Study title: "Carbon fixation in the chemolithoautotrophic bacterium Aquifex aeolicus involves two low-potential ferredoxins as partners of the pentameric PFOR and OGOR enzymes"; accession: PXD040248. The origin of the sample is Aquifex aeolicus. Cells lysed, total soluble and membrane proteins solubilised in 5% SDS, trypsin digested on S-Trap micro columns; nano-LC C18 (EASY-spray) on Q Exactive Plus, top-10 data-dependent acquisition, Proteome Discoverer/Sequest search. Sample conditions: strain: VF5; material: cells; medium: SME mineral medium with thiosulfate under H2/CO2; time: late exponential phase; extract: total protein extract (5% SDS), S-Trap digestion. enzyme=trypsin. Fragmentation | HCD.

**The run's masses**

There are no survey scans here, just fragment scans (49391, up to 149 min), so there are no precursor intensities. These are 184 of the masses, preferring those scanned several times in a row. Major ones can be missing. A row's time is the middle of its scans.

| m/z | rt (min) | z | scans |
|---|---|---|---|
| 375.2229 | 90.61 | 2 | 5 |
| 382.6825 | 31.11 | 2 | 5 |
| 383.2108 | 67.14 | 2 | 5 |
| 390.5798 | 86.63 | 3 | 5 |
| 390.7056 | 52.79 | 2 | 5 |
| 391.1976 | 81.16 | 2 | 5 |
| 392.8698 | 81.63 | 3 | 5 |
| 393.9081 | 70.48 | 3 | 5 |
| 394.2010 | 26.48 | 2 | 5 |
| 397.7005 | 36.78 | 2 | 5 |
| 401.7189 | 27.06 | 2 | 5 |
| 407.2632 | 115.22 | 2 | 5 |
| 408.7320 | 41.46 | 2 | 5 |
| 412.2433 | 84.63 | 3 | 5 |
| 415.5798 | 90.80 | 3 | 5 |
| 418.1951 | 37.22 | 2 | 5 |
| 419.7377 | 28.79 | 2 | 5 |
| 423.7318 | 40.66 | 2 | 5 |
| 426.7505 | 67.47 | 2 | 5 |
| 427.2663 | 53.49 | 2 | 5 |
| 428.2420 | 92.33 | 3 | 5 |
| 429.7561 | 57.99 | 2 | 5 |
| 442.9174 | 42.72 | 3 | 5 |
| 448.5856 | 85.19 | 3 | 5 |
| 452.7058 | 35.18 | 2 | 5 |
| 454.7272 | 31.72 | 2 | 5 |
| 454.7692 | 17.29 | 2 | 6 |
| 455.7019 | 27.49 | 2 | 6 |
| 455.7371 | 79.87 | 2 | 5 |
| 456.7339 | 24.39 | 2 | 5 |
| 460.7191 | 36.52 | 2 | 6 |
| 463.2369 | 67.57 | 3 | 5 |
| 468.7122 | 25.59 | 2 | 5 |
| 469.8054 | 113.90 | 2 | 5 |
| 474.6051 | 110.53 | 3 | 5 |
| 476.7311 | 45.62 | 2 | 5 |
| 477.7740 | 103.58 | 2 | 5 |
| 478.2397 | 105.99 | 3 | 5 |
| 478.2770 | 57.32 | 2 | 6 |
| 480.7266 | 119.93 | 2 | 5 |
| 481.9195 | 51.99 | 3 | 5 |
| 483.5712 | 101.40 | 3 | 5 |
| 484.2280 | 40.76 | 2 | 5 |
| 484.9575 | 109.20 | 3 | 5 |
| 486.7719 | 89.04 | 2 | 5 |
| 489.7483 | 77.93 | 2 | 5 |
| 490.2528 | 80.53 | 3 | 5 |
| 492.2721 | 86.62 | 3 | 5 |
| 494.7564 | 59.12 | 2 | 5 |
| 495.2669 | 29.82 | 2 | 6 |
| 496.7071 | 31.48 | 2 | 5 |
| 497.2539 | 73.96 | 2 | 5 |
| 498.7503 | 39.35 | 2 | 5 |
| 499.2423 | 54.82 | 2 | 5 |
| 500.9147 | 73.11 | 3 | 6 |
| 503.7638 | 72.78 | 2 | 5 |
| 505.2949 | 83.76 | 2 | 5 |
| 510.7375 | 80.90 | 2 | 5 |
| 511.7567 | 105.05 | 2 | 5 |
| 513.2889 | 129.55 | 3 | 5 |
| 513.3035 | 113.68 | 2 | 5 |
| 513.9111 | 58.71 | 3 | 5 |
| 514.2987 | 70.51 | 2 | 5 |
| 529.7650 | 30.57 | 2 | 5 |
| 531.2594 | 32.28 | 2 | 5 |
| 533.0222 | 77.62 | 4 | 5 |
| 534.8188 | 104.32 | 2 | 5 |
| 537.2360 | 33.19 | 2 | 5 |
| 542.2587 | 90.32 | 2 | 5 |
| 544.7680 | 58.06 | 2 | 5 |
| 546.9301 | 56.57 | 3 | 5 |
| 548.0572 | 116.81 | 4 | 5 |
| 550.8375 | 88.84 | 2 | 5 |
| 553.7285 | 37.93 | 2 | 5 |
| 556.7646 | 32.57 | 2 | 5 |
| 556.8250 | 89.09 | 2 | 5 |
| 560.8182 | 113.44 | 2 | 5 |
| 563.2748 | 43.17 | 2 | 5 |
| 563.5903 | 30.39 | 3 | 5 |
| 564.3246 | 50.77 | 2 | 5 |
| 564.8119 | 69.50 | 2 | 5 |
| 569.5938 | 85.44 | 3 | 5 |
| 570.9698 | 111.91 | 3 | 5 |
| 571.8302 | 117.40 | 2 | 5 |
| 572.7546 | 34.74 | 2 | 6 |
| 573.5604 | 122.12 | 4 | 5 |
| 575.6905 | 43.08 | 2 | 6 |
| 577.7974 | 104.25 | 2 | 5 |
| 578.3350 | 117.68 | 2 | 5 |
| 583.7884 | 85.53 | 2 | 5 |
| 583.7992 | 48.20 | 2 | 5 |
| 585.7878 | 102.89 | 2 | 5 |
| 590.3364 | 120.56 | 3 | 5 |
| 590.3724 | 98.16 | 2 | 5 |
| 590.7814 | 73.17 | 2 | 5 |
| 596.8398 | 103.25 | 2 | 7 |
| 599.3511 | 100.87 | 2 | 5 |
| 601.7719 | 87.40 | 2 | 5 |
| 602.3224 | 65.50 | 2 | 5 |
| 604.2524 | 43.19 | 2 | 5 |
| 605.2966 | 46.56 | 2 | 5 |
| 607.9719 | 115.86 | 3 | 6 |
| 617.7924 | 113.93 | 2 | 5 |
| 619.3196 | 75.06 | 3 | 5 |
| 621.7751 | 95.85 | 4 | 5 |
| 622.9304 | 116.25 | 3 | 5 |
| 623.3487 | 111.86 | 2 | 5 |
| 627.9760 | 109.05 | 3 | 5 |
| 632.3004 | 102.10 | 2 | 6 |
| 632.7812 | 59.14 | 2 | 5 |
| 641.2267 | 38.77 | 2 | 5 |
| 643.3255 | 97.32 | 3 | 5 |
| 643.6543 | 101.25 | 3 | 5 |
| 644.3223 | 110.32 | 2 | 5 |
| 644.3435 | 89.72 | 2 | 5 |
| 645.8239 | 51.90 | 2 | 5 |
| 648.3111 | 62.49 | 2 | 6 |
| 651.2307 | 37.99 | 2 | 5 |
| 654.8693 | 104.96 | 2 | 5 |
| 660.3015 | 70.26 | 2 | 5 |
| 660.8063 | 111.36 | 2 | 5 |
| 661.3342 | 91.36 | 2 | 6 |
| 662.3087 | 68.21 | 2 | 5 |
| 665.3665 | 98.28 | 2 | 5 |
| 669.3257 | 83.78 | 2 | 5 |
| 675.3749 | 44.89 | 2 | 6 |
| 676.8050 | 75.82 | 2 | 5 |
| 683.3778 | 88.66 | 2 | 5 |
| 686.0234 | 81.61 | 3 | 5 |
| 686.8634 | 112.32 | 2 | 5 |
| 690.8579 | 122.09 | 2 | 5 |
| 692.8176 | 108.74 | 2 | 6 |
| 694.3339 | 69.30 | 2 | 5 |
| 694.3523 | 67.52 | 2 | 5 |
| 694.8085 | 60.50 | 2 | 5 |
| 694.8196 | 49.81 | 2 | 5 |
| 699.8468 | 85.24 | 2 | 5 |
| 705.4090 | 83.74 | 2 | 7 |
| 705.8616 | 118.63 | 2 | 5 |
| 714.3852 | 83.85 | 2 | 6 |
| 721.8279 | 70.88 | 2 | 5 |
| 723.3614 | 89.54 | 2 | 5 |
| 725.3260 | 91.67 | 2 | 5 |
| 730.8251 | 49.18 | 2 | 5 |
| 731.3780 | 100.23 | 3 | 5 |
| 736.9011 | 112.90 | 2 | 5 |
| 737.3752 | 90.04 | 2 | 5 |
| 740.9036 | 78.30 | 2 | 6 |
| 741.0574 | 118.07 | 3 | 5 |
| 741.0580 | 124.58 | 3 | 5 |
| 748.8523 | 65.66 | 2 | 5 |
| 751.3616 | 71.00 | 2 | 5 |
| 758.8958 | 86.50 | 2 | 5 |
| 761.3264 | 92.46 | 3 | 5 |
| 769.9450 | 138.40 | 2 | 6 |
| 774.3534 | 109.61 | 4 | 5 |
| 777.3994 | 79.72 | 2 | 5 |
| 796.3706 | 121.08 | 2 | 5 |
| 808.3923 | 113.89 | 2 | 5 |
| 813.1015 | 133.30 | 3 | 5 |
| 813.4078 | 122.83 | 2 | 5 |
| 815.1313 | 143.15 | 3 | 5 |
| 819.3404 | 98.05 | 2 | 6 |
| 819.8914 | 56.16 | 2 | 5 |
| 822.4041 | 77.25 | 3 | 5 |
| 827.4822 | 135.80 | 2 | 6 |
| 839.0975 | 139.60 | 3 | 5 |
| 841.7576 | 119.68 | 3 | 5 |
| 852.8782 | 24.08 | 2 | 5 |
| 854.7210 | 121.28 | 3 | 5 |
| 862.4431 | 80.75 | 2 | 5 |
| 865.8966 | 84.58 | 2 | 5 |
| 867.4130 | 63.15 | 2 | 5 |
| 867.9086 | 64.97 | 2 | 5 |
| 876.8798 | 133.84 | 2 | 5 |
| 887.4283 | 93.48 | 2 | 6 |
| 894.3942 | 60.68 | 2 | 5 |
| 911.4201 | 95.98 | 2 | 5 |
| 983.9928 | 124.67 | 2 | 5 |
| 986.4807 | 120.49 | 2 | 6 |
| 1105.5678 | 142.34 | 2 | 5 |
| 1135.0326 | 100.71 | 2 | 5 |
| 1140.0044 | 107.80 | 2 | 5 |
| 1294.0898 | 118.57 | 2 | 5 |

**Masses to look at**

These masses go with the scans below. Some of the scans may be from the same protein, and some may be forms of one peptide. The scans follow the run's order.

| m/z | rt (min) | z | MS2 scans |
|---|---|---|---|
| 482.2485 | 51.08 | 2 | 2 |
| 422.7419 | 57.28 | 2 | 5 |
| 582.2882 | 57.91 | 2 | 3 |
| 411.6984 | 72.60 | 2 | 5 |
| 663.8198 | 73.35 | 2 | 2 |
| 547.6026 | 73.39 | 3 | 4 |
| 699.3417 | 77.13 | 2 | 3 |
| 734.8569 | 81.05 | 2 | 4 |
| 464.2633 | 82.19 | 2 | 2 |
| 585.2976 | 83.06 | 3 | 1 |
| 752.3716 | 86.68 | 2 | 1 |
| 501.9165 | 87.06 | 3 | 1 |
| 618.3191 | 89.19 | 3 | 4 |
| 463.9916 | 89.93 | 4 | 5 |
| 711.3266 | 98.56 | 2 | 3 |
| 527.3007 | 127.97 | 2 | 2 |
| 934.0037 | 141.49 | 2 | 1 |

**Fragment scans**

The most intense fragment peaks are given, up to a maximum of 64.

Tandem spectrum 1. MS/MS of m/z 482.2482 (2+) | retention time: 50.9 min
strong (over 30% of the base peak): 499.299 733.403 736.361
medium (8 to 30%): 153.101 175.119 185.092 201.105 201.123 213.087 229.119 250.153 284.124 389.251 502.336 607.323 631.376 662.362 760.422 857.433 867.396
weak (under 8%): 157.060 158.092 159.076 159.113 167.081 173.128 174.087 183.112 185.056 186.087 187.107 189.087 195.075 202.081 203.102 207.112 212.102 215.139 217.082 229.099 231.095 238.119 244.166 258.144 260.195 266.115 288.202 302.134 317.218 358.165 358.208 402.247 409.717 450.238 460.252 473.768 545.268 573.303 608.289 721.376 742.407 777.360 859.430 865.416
Top hit: ETAYPNIR
P(correct): 99%
Protein: Metallophosphoesterase TT1561-like domain-containing protein (aq_1956, O67769)
Assignments:
158.092: y1-NH3
175.119: y1
203.102: a2
213.087: b2-H2O
231.095: b2
250.153: y4^2+
284.124: b3-H2O
288.202: y2
302.134: b3
402.247: y3
499.299: y4
662.362: y5
733.403: y6

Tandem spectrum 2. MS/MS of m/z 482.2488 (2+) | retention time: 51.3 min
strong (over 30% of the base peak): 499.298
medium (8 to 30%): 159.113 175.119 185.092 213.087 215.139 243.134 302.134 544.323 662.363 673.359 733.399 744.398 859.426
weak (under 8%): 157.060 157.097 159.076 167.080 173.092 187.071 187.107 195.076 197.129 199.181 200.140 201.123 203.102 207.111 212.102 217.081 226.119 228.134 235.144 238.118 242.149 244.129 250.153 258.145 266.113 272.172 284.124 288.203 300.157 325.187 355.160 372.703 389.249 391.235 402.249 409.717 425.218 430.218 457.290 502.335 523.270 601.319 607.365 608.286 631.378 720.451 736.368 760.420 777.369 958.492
Same precursor as scan 1 and at about the same time. The peaks in common include scan 1's b3, y1, y2, y3, y4, y4^2+, y5 and y6.
Top hit: ETAYPNIR
P(correct): 99%
Protein: Metallophosphoesterase TT1561-like domain-containing protein (aq_1956, O67769)
Assignments:
175.119: y1
203.102: a2
213.087: b2-H2O
250.153: y4^2+
284.124: b3-H2O
288.203: y2
302.134: b3
325.187: internal PNI
402.249: y3
499.298: y4
662.363: y5
733.399: y6

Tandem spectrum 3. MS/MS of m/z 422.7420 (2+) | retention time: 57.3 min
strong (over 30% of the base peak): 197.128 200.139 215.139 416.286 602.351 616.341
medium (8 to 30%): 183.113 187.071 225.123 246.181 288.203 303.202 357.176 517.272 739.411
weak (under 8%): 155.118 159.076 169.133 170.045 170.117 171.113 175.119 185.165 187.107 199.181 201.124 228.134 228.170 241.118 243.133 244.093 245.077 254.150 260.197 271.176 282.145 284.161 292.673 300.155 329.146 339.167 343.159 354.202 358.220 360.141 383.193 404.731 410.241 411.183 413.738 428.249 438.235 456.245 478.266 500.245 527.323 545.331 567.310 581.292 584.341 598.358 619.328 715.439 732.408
Top hit: EIGELGVK
P(correct): 99%
Protein: Metallophosphoesterase TT1561-like domain-containing protein (aq_1956, O67769)
Assignments:
159.076: internal GE-CO
171.113: internal IG
187.071: internal GE
215.139: a2
225.123: b2-H2O
228.170: y2-H2O
243.133: b2
246.181: y2
282.145: b3-H2O
292.673: y6-H2O^2+
300.155: b3
303.202: y3
357.176: internal GELG
358.220: y7^2+
411.183: b4-H2O
413.738: precursor-H2O^2+
416.286: y4
527.323: y5-H2O
545.331: y5
581.292: b6-H2O
584.341: y6-H2O
602.351: y6
715.439: y7

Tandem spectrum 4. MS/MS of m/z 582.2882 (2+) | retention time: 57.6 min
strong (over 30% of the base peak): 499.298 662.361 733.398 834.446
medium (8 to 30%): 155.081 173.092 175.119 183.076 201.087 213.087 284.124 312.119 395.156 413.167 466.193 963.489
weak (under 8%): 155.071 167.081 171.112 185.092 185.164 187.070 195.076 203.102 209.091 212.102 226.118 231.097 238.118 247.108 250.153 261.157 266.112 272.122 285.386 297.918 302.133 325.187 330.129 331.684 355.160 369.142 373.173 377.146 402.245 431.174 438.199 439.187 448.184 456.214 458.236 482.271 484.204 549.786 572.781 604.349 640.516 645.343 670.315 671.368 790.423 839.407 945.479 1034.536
Relative to scan 2, the neutral mass is about 200.08 Da heavier. Recurring here: scan 2's y1, y3, y4, y5 and y6.
Top hit: EAETAYPNIR
P(correct): 99%
Protein: Metallophosphoesterase TT1561-like domain-containing protein (aq_1956, O67769)
Assignments:
173.092: a2
175.119: y1
183.076: b2-H2O
201.087: b2
203.102: internal ET-CO
212.102: internal PN
213.087: internal ET-H2O
231.097: internal ET
302.133: a3
312.119: b3-H2O
325.187: internal PNI
330.129: b3
331.684: y5^2+
373.173: internal AETA
402.245: y3
413.167: b4-H2O
431.174: b4
482.271: y4-NH3
484.204: b5-H2O
499.298: y4
662.361: y5
733.398: y6
834.446: y7
945.479: y8-H2O
963.489: y8

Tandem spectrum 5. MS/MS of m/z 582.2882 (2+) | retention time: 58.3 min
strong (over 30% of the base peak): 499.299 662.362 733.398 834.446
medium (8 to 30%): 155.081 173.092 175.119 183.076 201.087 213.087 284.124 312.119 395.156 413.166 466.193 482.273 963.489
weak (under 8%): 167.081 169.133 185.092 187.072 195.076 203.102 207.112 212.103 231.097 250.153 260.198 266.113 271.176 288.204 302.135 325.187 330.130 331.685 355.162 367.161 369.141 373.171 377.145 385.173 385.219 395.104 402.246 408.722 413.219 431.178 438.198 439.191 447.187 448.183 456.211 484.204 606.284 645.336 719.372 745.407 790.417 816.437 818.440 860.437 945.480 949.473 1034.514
Same precursor as scan 4. Shared peaks include scan 4's y1, y3, y4, y5, y5^2+, y6, y7 and y8.
Top hit: EAETAYPNIR
P(correct): 99%
Protein: Metallophosphoesterase TT1561-like domain-containing protein (aq_1956, O67769)
Assignments:
173.092: a2
175.119: y1
183.076: b2-H2O
201.087: b2
203.102: internal ET-CO
212.103: internal PN
213.087: internal ET-H2O
231.097: internal ET
271.176: y2-NH3
288.204: y2
302.135: a3
312.119: b3-H2O
325.187: internal PNI
330.130: b3
331.685: y5^2+
373.171: internal AETA
385.219: y3-NH3
402.246: y3
408.722: y7-H2O^2+
413.166: b4-H2O
431.178: b4
482.273: y4-NH3
484.204: b5-H2O
499.299: y4
645.336: y5-NH3
662.362: y5
733.398: y6
816.437: y7-H2O
834.446: y7
945.480: y8-H2O
963.489: y8

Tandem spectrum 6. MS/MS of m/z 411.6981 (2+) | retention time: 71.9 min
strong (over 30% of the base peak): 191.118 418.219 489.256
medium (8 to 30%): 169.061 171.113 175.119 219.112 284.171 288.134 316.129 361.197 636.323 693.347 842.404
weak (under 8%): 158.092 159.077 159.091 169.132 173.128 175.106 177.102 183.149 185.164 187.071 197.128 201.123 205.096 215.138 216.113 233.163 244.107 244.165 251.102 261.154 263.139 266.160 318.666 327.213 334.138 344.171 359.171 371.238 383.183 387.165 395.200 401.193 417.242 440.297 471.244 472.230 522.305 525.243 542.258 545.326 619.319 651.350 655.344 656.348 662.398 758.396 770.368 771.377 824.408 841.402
Top hit: EGFAGWR
P(correct): 99%
Protein: Metallophosphoesterase TT1561-like domain-containing protein (aq_1956, O67769)
Assignments:
158.092: y1-NH3
159.077: a2
159.091: imm(W)
169.061: b2-H2O
175.119: y1
177.102: internal GF-CO
187.071: b2
191.118: internal FA-CO
205.096: internal GF
216.113: internal GW-CO
219.112: internal FA
244.107: internal GW
316.129: b3-H2O
318.666: y5^2+
334.138: b3
344.171: y2-NH3
361.197: y2
387.165: b4-H2O
401.193: y3-NH3
418.219: y3
471.244: y4-H2O
472.230: y4-NH3
489.256: y4
636.323: y5
693.347: y6

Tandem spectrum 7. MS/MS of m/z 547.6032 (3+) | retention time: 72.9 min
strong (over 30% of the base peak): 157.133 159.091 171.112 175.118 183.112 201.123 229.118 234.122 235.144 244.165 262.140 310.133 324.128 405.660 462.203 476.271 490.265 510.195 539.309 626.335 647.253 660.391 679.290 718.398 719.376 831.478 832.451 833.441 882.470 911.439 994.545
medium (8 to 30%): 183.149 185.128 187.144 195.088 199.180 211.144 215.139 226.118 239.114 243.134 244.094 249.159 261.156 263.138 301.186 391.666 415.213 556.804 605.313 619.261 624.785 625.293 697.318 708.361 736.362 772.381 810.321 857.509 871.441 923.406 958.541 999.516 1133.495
Top hit: HENEHYIIETLDK
P(correct): 99%
Protein: Metallophosphoesterase TT1561-like domain-containing protein (aq_1956, O67769)
Assignments:
239.114: a2
262.140: y2
324.128: b5^2+
405.660: b6^2+
462.203: b7^2+
476.271: y4
510.195: b4
605.313: y5
619.261: a5
624.785: b10-H2O^2+
647.253: b5
718.398: y6
810.321: b6
831.478: y7
923.406: b7
994.545: y8

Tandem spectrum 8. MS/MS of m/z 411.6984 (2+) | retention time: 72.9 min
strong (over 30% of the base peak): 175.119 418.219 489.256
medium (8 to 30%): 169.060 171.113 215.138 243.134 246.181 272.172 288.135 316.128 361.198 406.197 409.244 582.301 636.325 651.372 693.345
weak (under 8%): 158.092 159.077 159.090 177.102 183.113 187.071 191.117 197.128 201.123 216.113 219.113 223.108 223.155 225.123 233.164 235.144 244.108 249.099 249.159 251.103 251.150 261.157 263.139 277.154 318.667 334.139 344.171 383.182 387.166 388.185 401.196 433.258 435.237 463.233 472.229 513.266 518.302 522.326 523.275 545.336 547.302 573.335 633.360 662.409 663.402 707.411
Same precursor as scan 6. The peaks in common include scan 6's b3, y1, y2, y3, y4, y5, y5^2+ and y6.
Top hit: EGFAGWR
P(correct): 99%
Protein: Metallophosphoesterase TT1561-like domain-containing protein (aq_1956, O67769)
Assignments:
158.092: y1-NH3
159.077: a2
159.090: imm(W)
169.060: b2-H2O
175.119: y1
187.071: b2
191.117: internal FA-CO
216.113: internal GW-CO
219.113: internal FA
244.108: internal GW
316.128: b3-H2O
318.667: y5^2+
334.139: b3
344.171: y2-NH3
361.198: y2
387.166: b4-H2O
401.196: y3-NH3
418.219: y3
472.229: y4-NH3
489.256: y4
636.325: y5
693.345: y6

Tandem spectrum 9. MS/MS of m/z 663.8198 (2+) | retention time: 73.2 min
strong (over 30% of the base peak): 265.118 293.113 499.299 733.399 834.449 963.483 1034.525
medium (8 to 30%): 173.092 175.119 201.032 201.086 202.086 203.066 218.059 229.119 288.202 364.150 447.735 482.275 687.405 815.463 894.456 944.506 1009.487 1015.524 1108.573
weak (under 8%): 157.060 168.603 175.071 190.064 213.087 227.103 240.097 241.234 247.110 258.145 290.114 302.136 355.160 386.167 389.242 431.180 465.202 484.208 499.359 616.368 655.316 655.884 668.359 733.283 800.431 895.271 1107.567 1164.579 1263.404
Compared with scan 4, the neutral mass is about 163.06 Da heavier. Recurring here: that scan's y1, y4, y6, y7 and y8. Shifted by that mass: scan 4's b2 to 364.150 (b3 here).
Top hit: YEAETAYPNIR
P(correct): 99%
Protein: Metallophosphoesterase TT1561-like domain-containing protein (aq_1956, O67769)
Assignments:
173.092: internal TA
175.119: y1
201.086: internal EA
265.118: a2
288.202: y2
293.113: b2
302.136: internal AET
364.150: b3
431.180: internal EAET
465.202: internal ETAY
482.275: y4-NH3
499.299: y4
733.399: y6
834.449: y7
963.483: y8
1034.525: y9

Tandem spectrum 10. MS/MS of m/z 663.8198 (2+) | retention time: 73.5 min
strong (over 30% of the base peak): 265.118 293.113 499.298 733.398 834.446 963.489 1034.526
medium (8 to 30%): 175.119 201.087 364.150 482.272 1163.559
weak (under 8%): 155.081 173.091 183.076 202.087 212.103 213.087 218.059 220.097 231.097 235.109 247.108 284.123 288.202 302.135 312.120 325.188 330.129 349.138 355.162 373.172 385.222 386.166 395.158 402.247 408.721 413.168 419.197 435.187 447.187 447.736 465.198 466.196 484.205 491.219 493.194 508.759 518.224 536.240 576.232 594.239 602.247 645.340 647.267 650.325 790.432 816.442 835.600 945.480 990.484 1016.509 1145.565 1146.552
Same precursor as scan 9 and at about the same time. Recurring here: scan 9's b3, y1, y2, y4, y6, y7, y8 and y9.
Top hit: YEAETAYPNIR
P(correct): 99%
Protein: Metallophosphoesterase TT1561-like domain-containing protein (aq_1956, O67769)
Assignments:
155.081: internal TA-H2O
173.091: internal TA
175.119: y1
183.076: internal EA-H2O
201.087: internal EA
212.103: internal PN
213.087: internal ET-H2O
231.097: internal ET
235.109: internal AY
265.118: a2
284.123: internal AET-H2O
288.202: y2
293.113: b2
302.135: internal AET
312.120: internal EAE-H2O
325.188: internal PNI
330.129: internal EAE
364.150: b3
373.172: internal AETA
385.222: y3-NH3
402.247: y3
408.721: y7-H2O^2+
465.198: a4
482.272: y4-NH3
493.194: b4
499.298: y4
508.759: y9-H2O^2+
576.232: b5-H2O
594.239: b5
645.340: y5-NH3
647.267: b6-H2O
733.398: y6
816.442: y7-H2O
834.446: y7
945.480: y8-H2O
963.489: y8
1016.509: y9-H2O
1034.526: y9
1145.565: y10-H2O
1163.559: y10

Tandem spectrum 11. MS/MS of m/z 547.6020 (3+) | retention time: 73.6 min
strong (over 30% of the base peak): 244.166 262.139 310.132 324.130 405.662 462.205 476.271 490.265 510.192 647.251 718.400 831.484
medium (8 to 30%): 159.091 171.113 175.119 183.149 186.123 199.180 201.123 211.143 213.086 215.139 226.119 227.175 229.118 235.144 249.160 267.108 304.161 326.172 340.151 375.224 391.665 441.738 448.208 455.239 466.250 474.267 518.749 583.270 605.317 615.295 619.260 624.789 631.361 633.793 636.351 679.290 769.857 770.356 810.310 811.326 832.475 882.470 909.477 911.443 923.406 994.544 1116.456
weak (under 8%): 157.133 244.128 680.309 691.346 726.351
Same precursor as scan 7. Recurring here: that scan's b7, b7^2+, y2, y4, y5, y6, y7 and y8.
Top hit: HENEHYIIETLDK
P(correct): 99%
Protein: Metallophosphoesterase TT1561-like domain-containing protein (aq_1956, O67769)
Assignments:
199.180: internal II-CO
201.123: internal LD-CO
215.139: internal TL
227.175: internal II
229.118: internal LD
244.128: y2-H2O
262.139: y2
267.108: b2
324.130: b5^2+
375.224: y3
405.662: b6^2+
462.205: b7^2+
476.271: y4
510.192: b4
518.749: b8^2+
583.270: b9^2+
605.317: y5
619.260: a5
624.789: b10-H2O^2+
633.793: b10^2+
647.251: b5
718.400: y6
810.310: b6
831.484: y7
923.406: b7
994.544: y8

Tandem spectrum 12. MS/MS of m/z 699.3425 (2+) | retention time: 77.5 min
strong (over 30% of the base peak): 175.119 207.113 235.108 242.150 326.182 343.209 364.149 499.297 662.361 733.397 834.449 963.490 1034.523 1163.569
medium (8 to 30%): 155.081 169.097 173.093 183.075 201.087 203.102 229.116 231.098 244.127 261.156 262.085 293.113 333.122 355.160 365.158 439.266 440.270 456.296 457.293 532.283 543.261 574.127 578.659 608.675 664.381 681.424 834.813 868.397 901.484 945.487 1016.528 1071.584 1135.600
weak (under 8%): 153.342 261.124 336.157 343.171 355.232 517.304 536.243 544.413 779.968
Relative to scan 9, the neutral mass is about 71.05 Da heavier. Recurring here: that scan's y1, y4, y6, y7, y8 and y9. Shifted by that mass: scan 9's b2 to 364.149 (b3 here).
Top hit: AYEAETAYPNIR
P(correct): 90%
Protein: Metallophosphoesterase TT1561-like domain-containing protein (aq_1956, O67769)
Assignments:
155.081: internal TA-H2O
173.093: internal TA
175.119: y1
183.075: internal EA-H2O
201.087: internal EA
203.102: internal ET-CO
207.113: a2
231.098: internal ET
235.108: b2
261.124: internal YP
293.113: internal YE
336.157: a3
364.149: b3
499.297: y4
662.361: y5
733.397: y6
834.449: y7
945.487: y8-H2O
963.490: y8
1034.523: y9
1163.569: y10

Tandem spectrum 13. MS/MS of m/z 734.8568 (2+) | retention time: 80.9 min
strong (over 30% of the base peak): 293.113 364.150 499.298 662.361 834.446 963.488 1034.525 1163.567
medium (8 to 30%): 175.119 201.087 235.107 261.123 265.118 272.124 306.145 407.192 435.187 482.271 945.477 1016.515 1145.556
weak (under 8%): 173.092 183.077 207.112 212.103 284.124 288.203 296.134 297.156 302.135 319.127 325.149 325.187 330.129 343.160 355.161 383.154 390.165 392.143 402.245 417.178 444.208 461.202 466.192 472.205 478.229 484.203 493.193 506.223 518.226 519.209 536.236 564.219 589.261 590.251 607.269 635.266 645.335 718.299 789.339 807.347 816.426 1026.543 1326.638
Compared with scan 12, this peptide measures about 71.03 Da heavier. The peaks in common include that scan's y1, y4, y5, y7, y8, y9 and y10. Shifted by that mass: scan 12's b2 to 306.145 (b3 here), b3 to 435.187 (b4 here).
Top hit: AAYEAETAYPNIR
P(correct): 99%
Protein: Metallophosphoesterase TT1561-like domain-containing protein (aq_1956, O67769)
Assignments:
173.092: internal TA
175.119: y1
183.077: internal EA-H2O
201.087: internal EA
207.112: internal AY-CO
212.103: internal PN
235.107: internal AY
261.123: internal YP
265.118: internal YE-CO
284.124: internal AET-H2O
288.203: y2
293.113: internal YE
302.135: internal AET
306.145: b3
325.187: internal PNI
330.129: internal EAE
364.150: internal AYE
402.245: y3
407.192: a4
417.178: b4-H2O
435.187: b4
478.229: a5
482.271: y4-NH3
493.193: internal YEAE
499.298: y4
506.223: b5
607.269: a6
635.266: b6
645.335: y5-NH3
662.361: y5
718.299: b7-H2O
789.339: b8-H2O
807.347: b8
834.446: y7
945.477: y8-H2O
963.488: y8
1016.515: y9-H2O
1034.525: y9
1145.556: y10-H2O
1163.567: y10
1326.638: y11

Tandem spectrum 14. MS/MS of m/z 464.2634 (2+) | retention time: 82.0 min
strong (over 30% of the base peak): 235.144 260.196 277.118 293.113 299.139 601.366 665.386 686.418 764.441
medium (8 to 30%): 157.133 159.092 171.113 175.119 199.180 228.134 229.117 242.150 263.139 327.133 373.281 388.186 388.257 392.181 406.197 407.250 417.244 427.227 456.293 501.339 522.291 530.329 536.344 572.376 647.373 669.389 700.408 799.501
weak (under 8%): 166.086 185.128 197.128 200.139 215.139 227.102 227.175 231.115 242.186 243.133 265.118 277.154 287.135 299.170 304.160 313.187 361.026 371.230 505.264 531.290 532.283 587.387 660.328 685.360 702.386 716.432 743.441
Top hit: YVEYILK
P(correct): 98%
Protein: Metallophosphoesterase TT1561-like domain-containing protein (aq_1956, O67769)
Assignments:
235.144: a2
242.186: y2-H2O
260.196: y2
263.139: b2
373.281: y3
388.186: internal EYI-H2O
392.181: b3
406.197: internal EYI
505.264: internal VEYI
536.344: y4
647.373: y5-H2O
665.386: y5

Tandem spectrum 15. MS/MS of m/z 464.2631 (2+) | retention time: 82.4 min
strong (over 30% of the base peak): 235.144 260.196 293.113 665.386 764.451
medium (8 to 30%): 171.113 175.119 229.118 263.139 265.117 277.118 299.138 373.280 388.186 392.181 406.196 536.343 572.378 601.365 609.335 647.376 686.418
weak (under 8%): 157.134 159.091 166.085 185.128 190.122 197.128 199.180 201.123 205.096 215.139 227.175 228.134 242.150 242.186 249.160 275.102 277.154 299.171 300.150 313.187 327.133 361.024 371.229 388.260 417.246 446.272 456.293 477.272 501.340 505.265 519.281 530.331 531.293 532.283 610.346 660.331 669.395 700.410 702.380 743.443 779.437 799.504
Same precursor as scan 14 and at about the same time. The peaks in common include that scan's b2, b3, y2, y3, y4 and y5.
Top hit: YVEYILK
P(correct): 98%
Protein: Metallophosphoesterase TT1561-like domain-containing protein (aq_1956, O67769)
Assignments:
199.180: internal IL-CO
201.123: internal VE-CO
227.175: internal IL
229.118: internal VE
235.144: a2
242.186: y2-H2O
249.160: internal YI-CO
260.196: y2
263.139: b2
265.117: internal EY-CO
275.102: internal EY-H2O
277.154: internal YI
293.113: internal EY
373.280: y3
388.186: internal EYI-H2O
392.181: b3
406.196: internal EYI
505.265: internal VEYI
519.281: internal EYIL
536.343: y4
647.376: y5-H2O
665.386: y5
764.451: y6

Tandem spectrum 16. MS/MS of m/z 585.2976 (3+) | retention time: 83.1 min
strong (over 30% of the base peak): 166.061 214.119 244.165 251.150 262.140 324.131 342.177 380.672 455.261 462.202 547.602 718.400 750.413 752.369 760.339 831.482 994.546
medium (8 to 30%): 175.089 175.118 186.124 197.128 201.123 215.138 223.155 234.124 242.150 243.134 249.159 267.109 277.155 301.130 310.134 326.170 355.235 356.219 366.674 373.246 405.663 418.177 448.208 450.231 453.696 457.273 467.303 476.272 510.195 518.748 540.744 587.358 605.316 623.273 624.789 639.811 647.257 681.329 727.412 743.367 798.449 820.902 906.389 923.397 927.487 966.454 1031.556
Compared with scan 7, the neutral mass is about 113.08 Da heavier. Recurring here: that scan's y2, y4, y5, y6, y7 and y8. Shifted by that mass, divided by the ion's charge: scan 7's b4 to 623.273 (b5 here), b5 to 760.339 (b6 here), b5^2+ to 380.672 (b6^2+ here), b6 to 923.397 (b7 here), b6^2+ to 462.202 (b7^2+ here).
Top hit: IHENEHYIIETLDK
P(correct): 99%
Protein: Metallophosphoesterase TT1561-like domain-containing protein (aq_1956, O67769)
Assignments:
197.128: internal TL-H2O
215.138: internal TL
223.155: a2
243.134: internal IE
249.159: internal YI-CO
251.150: b2
262.140: y2
267.109: internal HE
277.155: internal YI
301.130: internal HY
356.219: internal IIE
380.672: b6^2+
453.696: b7-NH3^2+
462.202: b7^2+
476.272: y4
510.195: internal HENE
518.748: b8^2+
547.602: y13^3+
605.316: y5
623.273: b5
639.811: b10^2+
681.329: b11-H2O^2+
718.400: y6
743.367: y12-H2O^2+
752.369: y12^2+
760.339: b6
820.902: y13^2+
831.482: y7
923.397: b7
994.546: y8

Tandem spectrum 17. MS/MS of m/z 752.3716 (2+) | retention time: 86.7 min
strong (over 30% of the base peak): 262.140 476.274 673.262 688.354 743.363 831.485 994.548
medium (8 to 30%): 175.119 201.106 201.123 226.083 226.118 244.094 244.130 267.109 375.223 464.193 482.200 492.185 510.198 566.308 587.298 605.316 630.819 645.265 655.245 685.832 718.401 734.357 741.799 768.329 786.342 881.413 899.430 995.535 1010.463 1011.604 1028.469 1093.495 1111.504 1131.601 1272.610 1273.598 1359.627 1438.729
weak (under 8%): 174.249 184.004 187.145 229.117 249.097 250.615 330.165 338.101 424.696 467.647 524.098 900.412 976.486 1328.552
Against scan 11, this peptide measures about 137.06 Da lighter. The peaks in common include that scan's y2, y3, y4, y5, y6, y7 and y8. Shifted by that mass: that scan's b5 to 510.198 (b4 here), b6 to 673.262 (b5 here), b7 to 786.342 (b6 here).
Top hit: ENEHYIIETLDK
P(correct): 99%
Protein: Metallophosphoesterase TT1561-like domain-containing protein (aq_1956, O67769)
Assignments:
201.123: internal LD-CO
226.083: b2-H2O
229.117: internal LD
244.094: b2
244.130: y2-H2O
249.097: internal EH-H2O
262.140: y2
267.109: internal EH
330.165: internal TLD
375.223: y3
476.274: y4
482.200: a4
492.185: b4-H2O
510.198: b4
566.308: y9^2+
587.298: y5-H2O
605.316: y5
645.265: a5
655.245: b5-H2O
673.262: b5
718.401: y6
743.363: precursor-H2O^2+
768.329: b6-H2O
786.342: b6
831.485: y7
881.413: b7-H2O
899.430: b7
994.548: y8
1010.463: b8-H2O
1028.469: b8
1111.504: b9-H2O
1131.601: y9

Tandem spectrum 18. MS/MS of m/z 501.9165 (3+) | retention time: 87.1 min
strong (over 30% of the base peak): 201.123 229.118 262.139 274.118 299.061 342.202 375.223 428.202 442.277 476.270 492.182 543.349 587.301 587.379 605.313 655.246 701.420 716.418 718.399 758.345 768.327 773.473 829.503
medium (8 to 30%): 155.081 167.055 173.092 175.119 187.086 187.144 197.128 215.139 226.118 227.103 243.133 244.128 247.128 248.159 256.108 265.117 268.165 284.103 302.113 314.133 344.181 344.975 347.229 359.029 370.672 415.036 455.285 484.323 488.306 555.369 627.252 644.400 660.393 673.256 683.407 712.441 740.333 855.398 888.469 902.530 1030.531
The same neutral mass as scan 17, in a different charge state and at about the same time. Shared peaks include scan 17's b5, y2, y3, y4, y5 and y6.
Top hit: ENEHYIIETLDK
P(correct): 99%
Protein: Metallophosphoesterase TT1561-like domain-containing protein (aq_1956, O67769)
Assignments:
244.128: y2-H2O
262.139: y2
344.181: internal IET
375.223: y3
476.270: y4
492.182: b4-H2O
587.301: y5-H2O
605.313: y5
655.246: b5-H2O
673.256: b5
718.399: y6
768.327: b6-H2O

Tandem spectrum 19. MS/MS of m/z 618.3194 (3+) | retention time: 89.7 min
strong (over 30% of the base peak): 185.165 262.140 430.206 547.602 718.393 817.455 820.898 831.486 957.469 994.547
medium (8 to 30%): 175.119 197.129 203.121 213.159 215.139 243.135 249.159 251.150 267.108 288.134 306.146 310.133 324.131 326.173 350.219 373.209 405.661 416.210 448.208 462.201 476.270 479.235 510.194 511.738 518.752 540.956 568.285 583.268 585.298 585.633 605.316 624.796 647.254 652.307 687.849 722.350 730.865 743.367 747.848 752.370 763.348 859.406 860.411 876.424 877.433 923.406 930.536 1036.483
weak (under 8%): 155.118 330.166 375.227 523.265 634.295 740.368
Against scan 16, this peptide measures about 99.07 Da heavier. Recurring here: scan 16's y4, y5, y6, y7, y8, y12^2+, y13^2+ and y13^3+. Shifted by that mass, divided by the ion's charge: scan 16's b2 to 350.219 (b3 here), b5 to 722.350 (b6 here), b6 to 859.406 (b7 here), b6^2+ to 430.206 (b7^2+ here), b7^2+ to 511.738 (b8^2+ here).
Top hit: VIHENEHYIIETLDK
P(correct): 99%
Protein: Metallophosphoesterase TT1561-like domain-containing protein (aq_1956, O67769)
Assignments:
185.165: a2
197.129: internal TL-H2O
213.159: b2
215.139: internal TL
243.135: internal IE
251.150: internal IH
262.140: y2
267.108: internal HE
330.166: internal TLD
350.219: b3
375.227: y3
430.206: b7^2+
476.270: y4
510.194: internal HENE
511.738: b8^2+
547.602: y13^3+
568.285: b9^2+
585.298: y14^3+
585.633: y14^3+ M+1
605.316: y5
687.849: y11^2+
718.393: y6
722.350: b6
730.865: b12-H2O^2+
743.367: y12-H2O^2+
752.370: y12^2+
820.898: y13^2+
831.486: y7
859.406: b7
877.433: y14^2+
994.547: y8

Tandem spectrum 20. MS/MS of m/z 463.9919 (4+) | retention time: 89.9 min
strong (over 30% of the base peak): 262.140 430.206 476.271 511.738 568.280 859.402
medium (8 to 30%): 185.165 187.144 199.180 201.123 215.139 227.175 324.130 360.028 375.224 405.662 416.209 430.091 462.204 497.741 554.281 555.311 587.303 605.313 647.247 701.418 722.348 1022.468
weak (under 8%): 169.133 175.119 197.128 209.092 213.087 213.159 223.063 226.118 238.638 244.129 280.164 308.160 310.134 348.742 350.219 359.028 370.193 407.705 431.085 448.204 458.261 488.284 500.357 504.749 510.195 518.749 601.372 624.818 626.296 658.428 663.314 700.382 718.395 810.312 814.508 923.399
The same neutral mass as scan 19, at another charge and at about the same time. The peaks in common include that scan's b7^2+, b8^2+, b9^2+, y2, y3, y4, y5 and y6.
Top hit: VIHENEHYIIETLDK
P(correct): 99%
Protein: Metallophosphoesterase TT1561-like domain-containing protein (aq_1956, O67769)
Assignments:
185.165: a2
187.144: internal TL-CO
197.128: internal TL-H2O
199.180: internal II-CO
213.159: b2
215.139: internal TL
227.175: internal II
238.638: y4^2+
244.129: y2-H2O
262.140: y2
350.219: b3
375.224: y3
430.206: b7^2+
458.261: y4-H2O
476.271: y4
510.195: internal HENE
511.738: b8^2+
568.280: b9^2+
587.303: y5-H2O
605.313: y5
624.818: b10^2+
700.382: y6-H2O
718.395: y6
722.348: b6
859.402: b7
1022.468: b8

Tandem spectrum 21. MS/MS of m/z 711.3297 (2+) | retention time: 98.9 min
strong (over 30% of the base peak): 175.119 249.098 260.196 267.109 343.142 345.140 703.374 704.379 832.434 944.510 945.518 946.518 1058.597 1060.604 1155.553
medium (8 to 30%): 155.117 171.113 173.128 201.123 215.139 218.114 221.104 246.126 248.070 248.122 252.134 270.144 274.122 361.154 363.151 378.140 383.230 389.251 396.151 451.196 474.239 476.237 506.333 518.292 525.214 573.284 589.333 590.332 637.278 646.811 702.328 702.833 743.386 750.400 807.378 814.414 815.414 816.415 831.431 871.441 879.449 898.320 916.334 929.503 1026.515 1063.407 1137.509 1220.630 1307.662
Top hit: EHEFEEDFVLK
P(correct): 99%
Protein: Metallophosphoesterase TT1561-like domain-containing protein (aq_1956, O67769)
Assignments:
249.098: b2-H2O
260.196: y2
267.109: b2
378.140: b3-H2O
396.151: b3
506.333: y4
525.214: b4-H2O
646.811: y10^2+
702.328: precursor-H2O^2+
702.833: precursor-H2O^2+ M+1
750.400: y6
879.449: y7
898.320: b7-H2O
916.334: b7
1026.515: y8
1063.407: b8
1155.553: y9

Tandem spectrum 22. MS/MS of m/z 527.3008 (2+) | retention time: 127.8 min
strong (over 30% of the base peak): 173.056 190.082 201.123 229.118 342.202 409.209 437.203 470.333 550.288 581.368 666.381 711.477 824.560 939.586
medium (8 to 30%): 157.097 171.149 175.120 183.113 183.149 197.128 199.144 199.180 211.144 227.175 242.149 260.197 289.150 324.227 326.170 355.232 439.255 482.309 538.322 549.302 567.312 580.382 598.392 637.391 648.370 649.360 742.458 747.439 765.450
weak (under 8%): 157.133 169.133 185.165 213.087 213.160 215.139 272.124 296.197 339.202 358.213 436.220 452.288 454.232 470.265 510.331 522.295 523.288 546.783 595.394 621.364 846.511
Top hit: QPDILVVVGN
P(correct): 99%
Protein: Metallophosphoesterase TT1561-like domain-containing protein (aq_1956, O67769)
Assignments:
173.056: y2-NH3
190.082: y2
272.124: y3-NH3
289.150: y3
326.170: internal PDI
342.202: internal DIL
355.232: internal VVVG
436.220: b4-H2O
437.203: b4-NH3
439.255: internal PDIL
454.232: b4
470.265: y5-NH3
538.322: internal PDILV
549.302: b5-H2O
550.288: b5-NH3
567.312: b5
637.391: internal PDILVV
648.370: b6-H2O
649.360: b6-NH3
666.381: b6
747.439: b7-H2O
765.450: b7
846.511: b8-H2O

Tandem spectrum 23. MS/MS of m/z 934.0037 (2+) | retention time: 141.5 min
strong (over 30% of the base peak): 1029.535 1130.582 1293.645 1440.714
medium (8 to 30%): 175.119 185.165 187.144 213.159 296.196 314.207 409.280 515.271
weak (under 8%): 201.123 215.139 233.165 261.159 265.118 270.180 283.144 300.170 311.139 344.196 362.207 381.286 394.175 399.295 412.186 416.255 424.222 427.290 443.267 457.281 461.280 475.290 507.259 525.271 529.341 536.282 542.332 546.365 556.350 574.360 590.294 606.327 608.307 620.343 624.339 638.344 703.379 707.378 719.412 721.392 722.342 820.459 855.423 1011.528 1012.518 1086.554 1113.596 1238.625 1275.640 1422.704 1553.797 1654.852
Top hit: LVTIFYTPPIGEFVDR
P(correct): 99%
Protein: Metallophosphoesterase TT1561-like domain-containing protein (aq_1956, O67769)
Assignments:
175.119: y1
185.165: a2
187.144: internal TI-CO
201.123: internal VT
213.159: b2
215.139: internal TI
233.165: internal IF-CO
261.159: internal IF
265.118: internal YT
283.144: internal FY-CO
296.196: b3-H2O
311.139: internal FY
314.207: b3
344.196: internal TIF-H2O
362.207: internal TIF
394.175: internal FYT-H2O
399.295: a4
409.280: b4-H2O
412.186: internal FYT
424.222: internal IFY
427.290: b4
515.271: y9^2+
525.271: internal TIFY
536.282: y4
546.365: a5
556.350: b5-H2O
574.360: b5
719.412: b6-H2O
722.342: y6
820.459: b7-H2O
1011.528: y9-H2O
1029.535: y9
1130.582: y10
1275.640: y11-H2O
1293.645: y11
1422.704: y12-H2O
1440.714: y12
1553.797: y13
1654.852: y14

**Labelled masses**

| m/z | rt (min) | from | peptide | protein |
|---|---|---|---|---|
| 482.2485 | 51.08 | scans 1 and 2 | ETAYPNIR | Metallophosphoesterase TT1561-like domain-containing protein (O67769) |
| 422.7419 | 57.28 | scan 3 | EIGELGVK | Metallophosphoesterase TT1561-like domain-containing protein (O67769) |
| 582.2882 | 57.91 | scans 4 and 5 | EAETAYPNIR | Metallophosphoesterase TT1561-like domain-containing protein (O67769) |
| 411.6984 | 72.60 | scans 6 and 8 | EGFAGWR | Metallophosphoesterase TT1561-like domain-containing protein (O67769) |
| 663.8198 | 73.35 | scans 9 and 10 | YEAETAYPNIR | Metallophosphoesterase TT1561-like domain-containing protein (O67769) |
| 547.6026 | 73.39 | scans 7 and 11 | HENEHYIIETLDK | Metallophosphoesterase TT1561-like domain-containing protein (O67769) |
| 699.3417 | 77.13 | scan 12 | AYEAETAYPNIR | Metallophosphoesterase TT1561-like domain-containing protein (O67769) |
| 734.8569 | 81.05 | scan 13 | AAYEAETAYPNIR | Metallophosphoesterase TT1561-like domain-containing protein (O67769) |
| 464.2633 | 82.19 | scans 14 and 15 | YVEYILK | Metallophosphoesterase TT1561-like domain-containing protein (O67769) |
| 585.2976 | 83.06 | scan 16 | IHENEHYIIETLDK | Metallophosphoesterase TT1561-like domain-containing protein (O67769) |
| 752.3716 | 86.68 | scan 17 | ENEHYIIETLDK | Metallophosphoesterase TT1561-like domain-containing protein (O67769) |
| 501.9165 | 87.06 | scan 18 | ENEHYIIETLDK | Metallophosphoesterase TT1561-like domain-containing protein (O67769) |
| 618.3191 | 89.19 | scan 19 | VIHENEHYIIETLDK | Metallophosphoesterase TT1561-like domain-containing protein (O67769) |
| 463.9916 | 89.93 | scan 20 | VIHENEHYIIETLDK | Metallophosphoesterase TT1561-like domain-containing protein (O67769) |
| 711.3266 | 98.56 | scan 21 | EHEFEEDFVLK | Metallophosphoesterase TT1561-like domain-containing protein (O67769) |
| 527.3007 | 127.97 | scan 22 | QPDILVVVGN | Metallophosphoesterase TT1561-like domain-containing protein (O67769) |
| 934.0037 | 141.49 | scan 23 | LVTIFYTPPIGEFVDR | Metallophosphoesterase TT1561-like domain-containing protein (O67769) |

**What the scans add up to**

- Scans 1, 2, 3, 4, 5, 6, 7, 8, 9, 10, 11, 12, 13, 14, 15, 16, 17, 18, 19, 20, 21, 22 and 23: 15 peptides of Metallophosphoesterase TT1561-like domain-containing protein (aq_1956, O67769). These scans cover residues 32-41, 66-80, 84-91, 109-121, 125-131, 145-155, 160-166 and 176-191 of its 260 residues.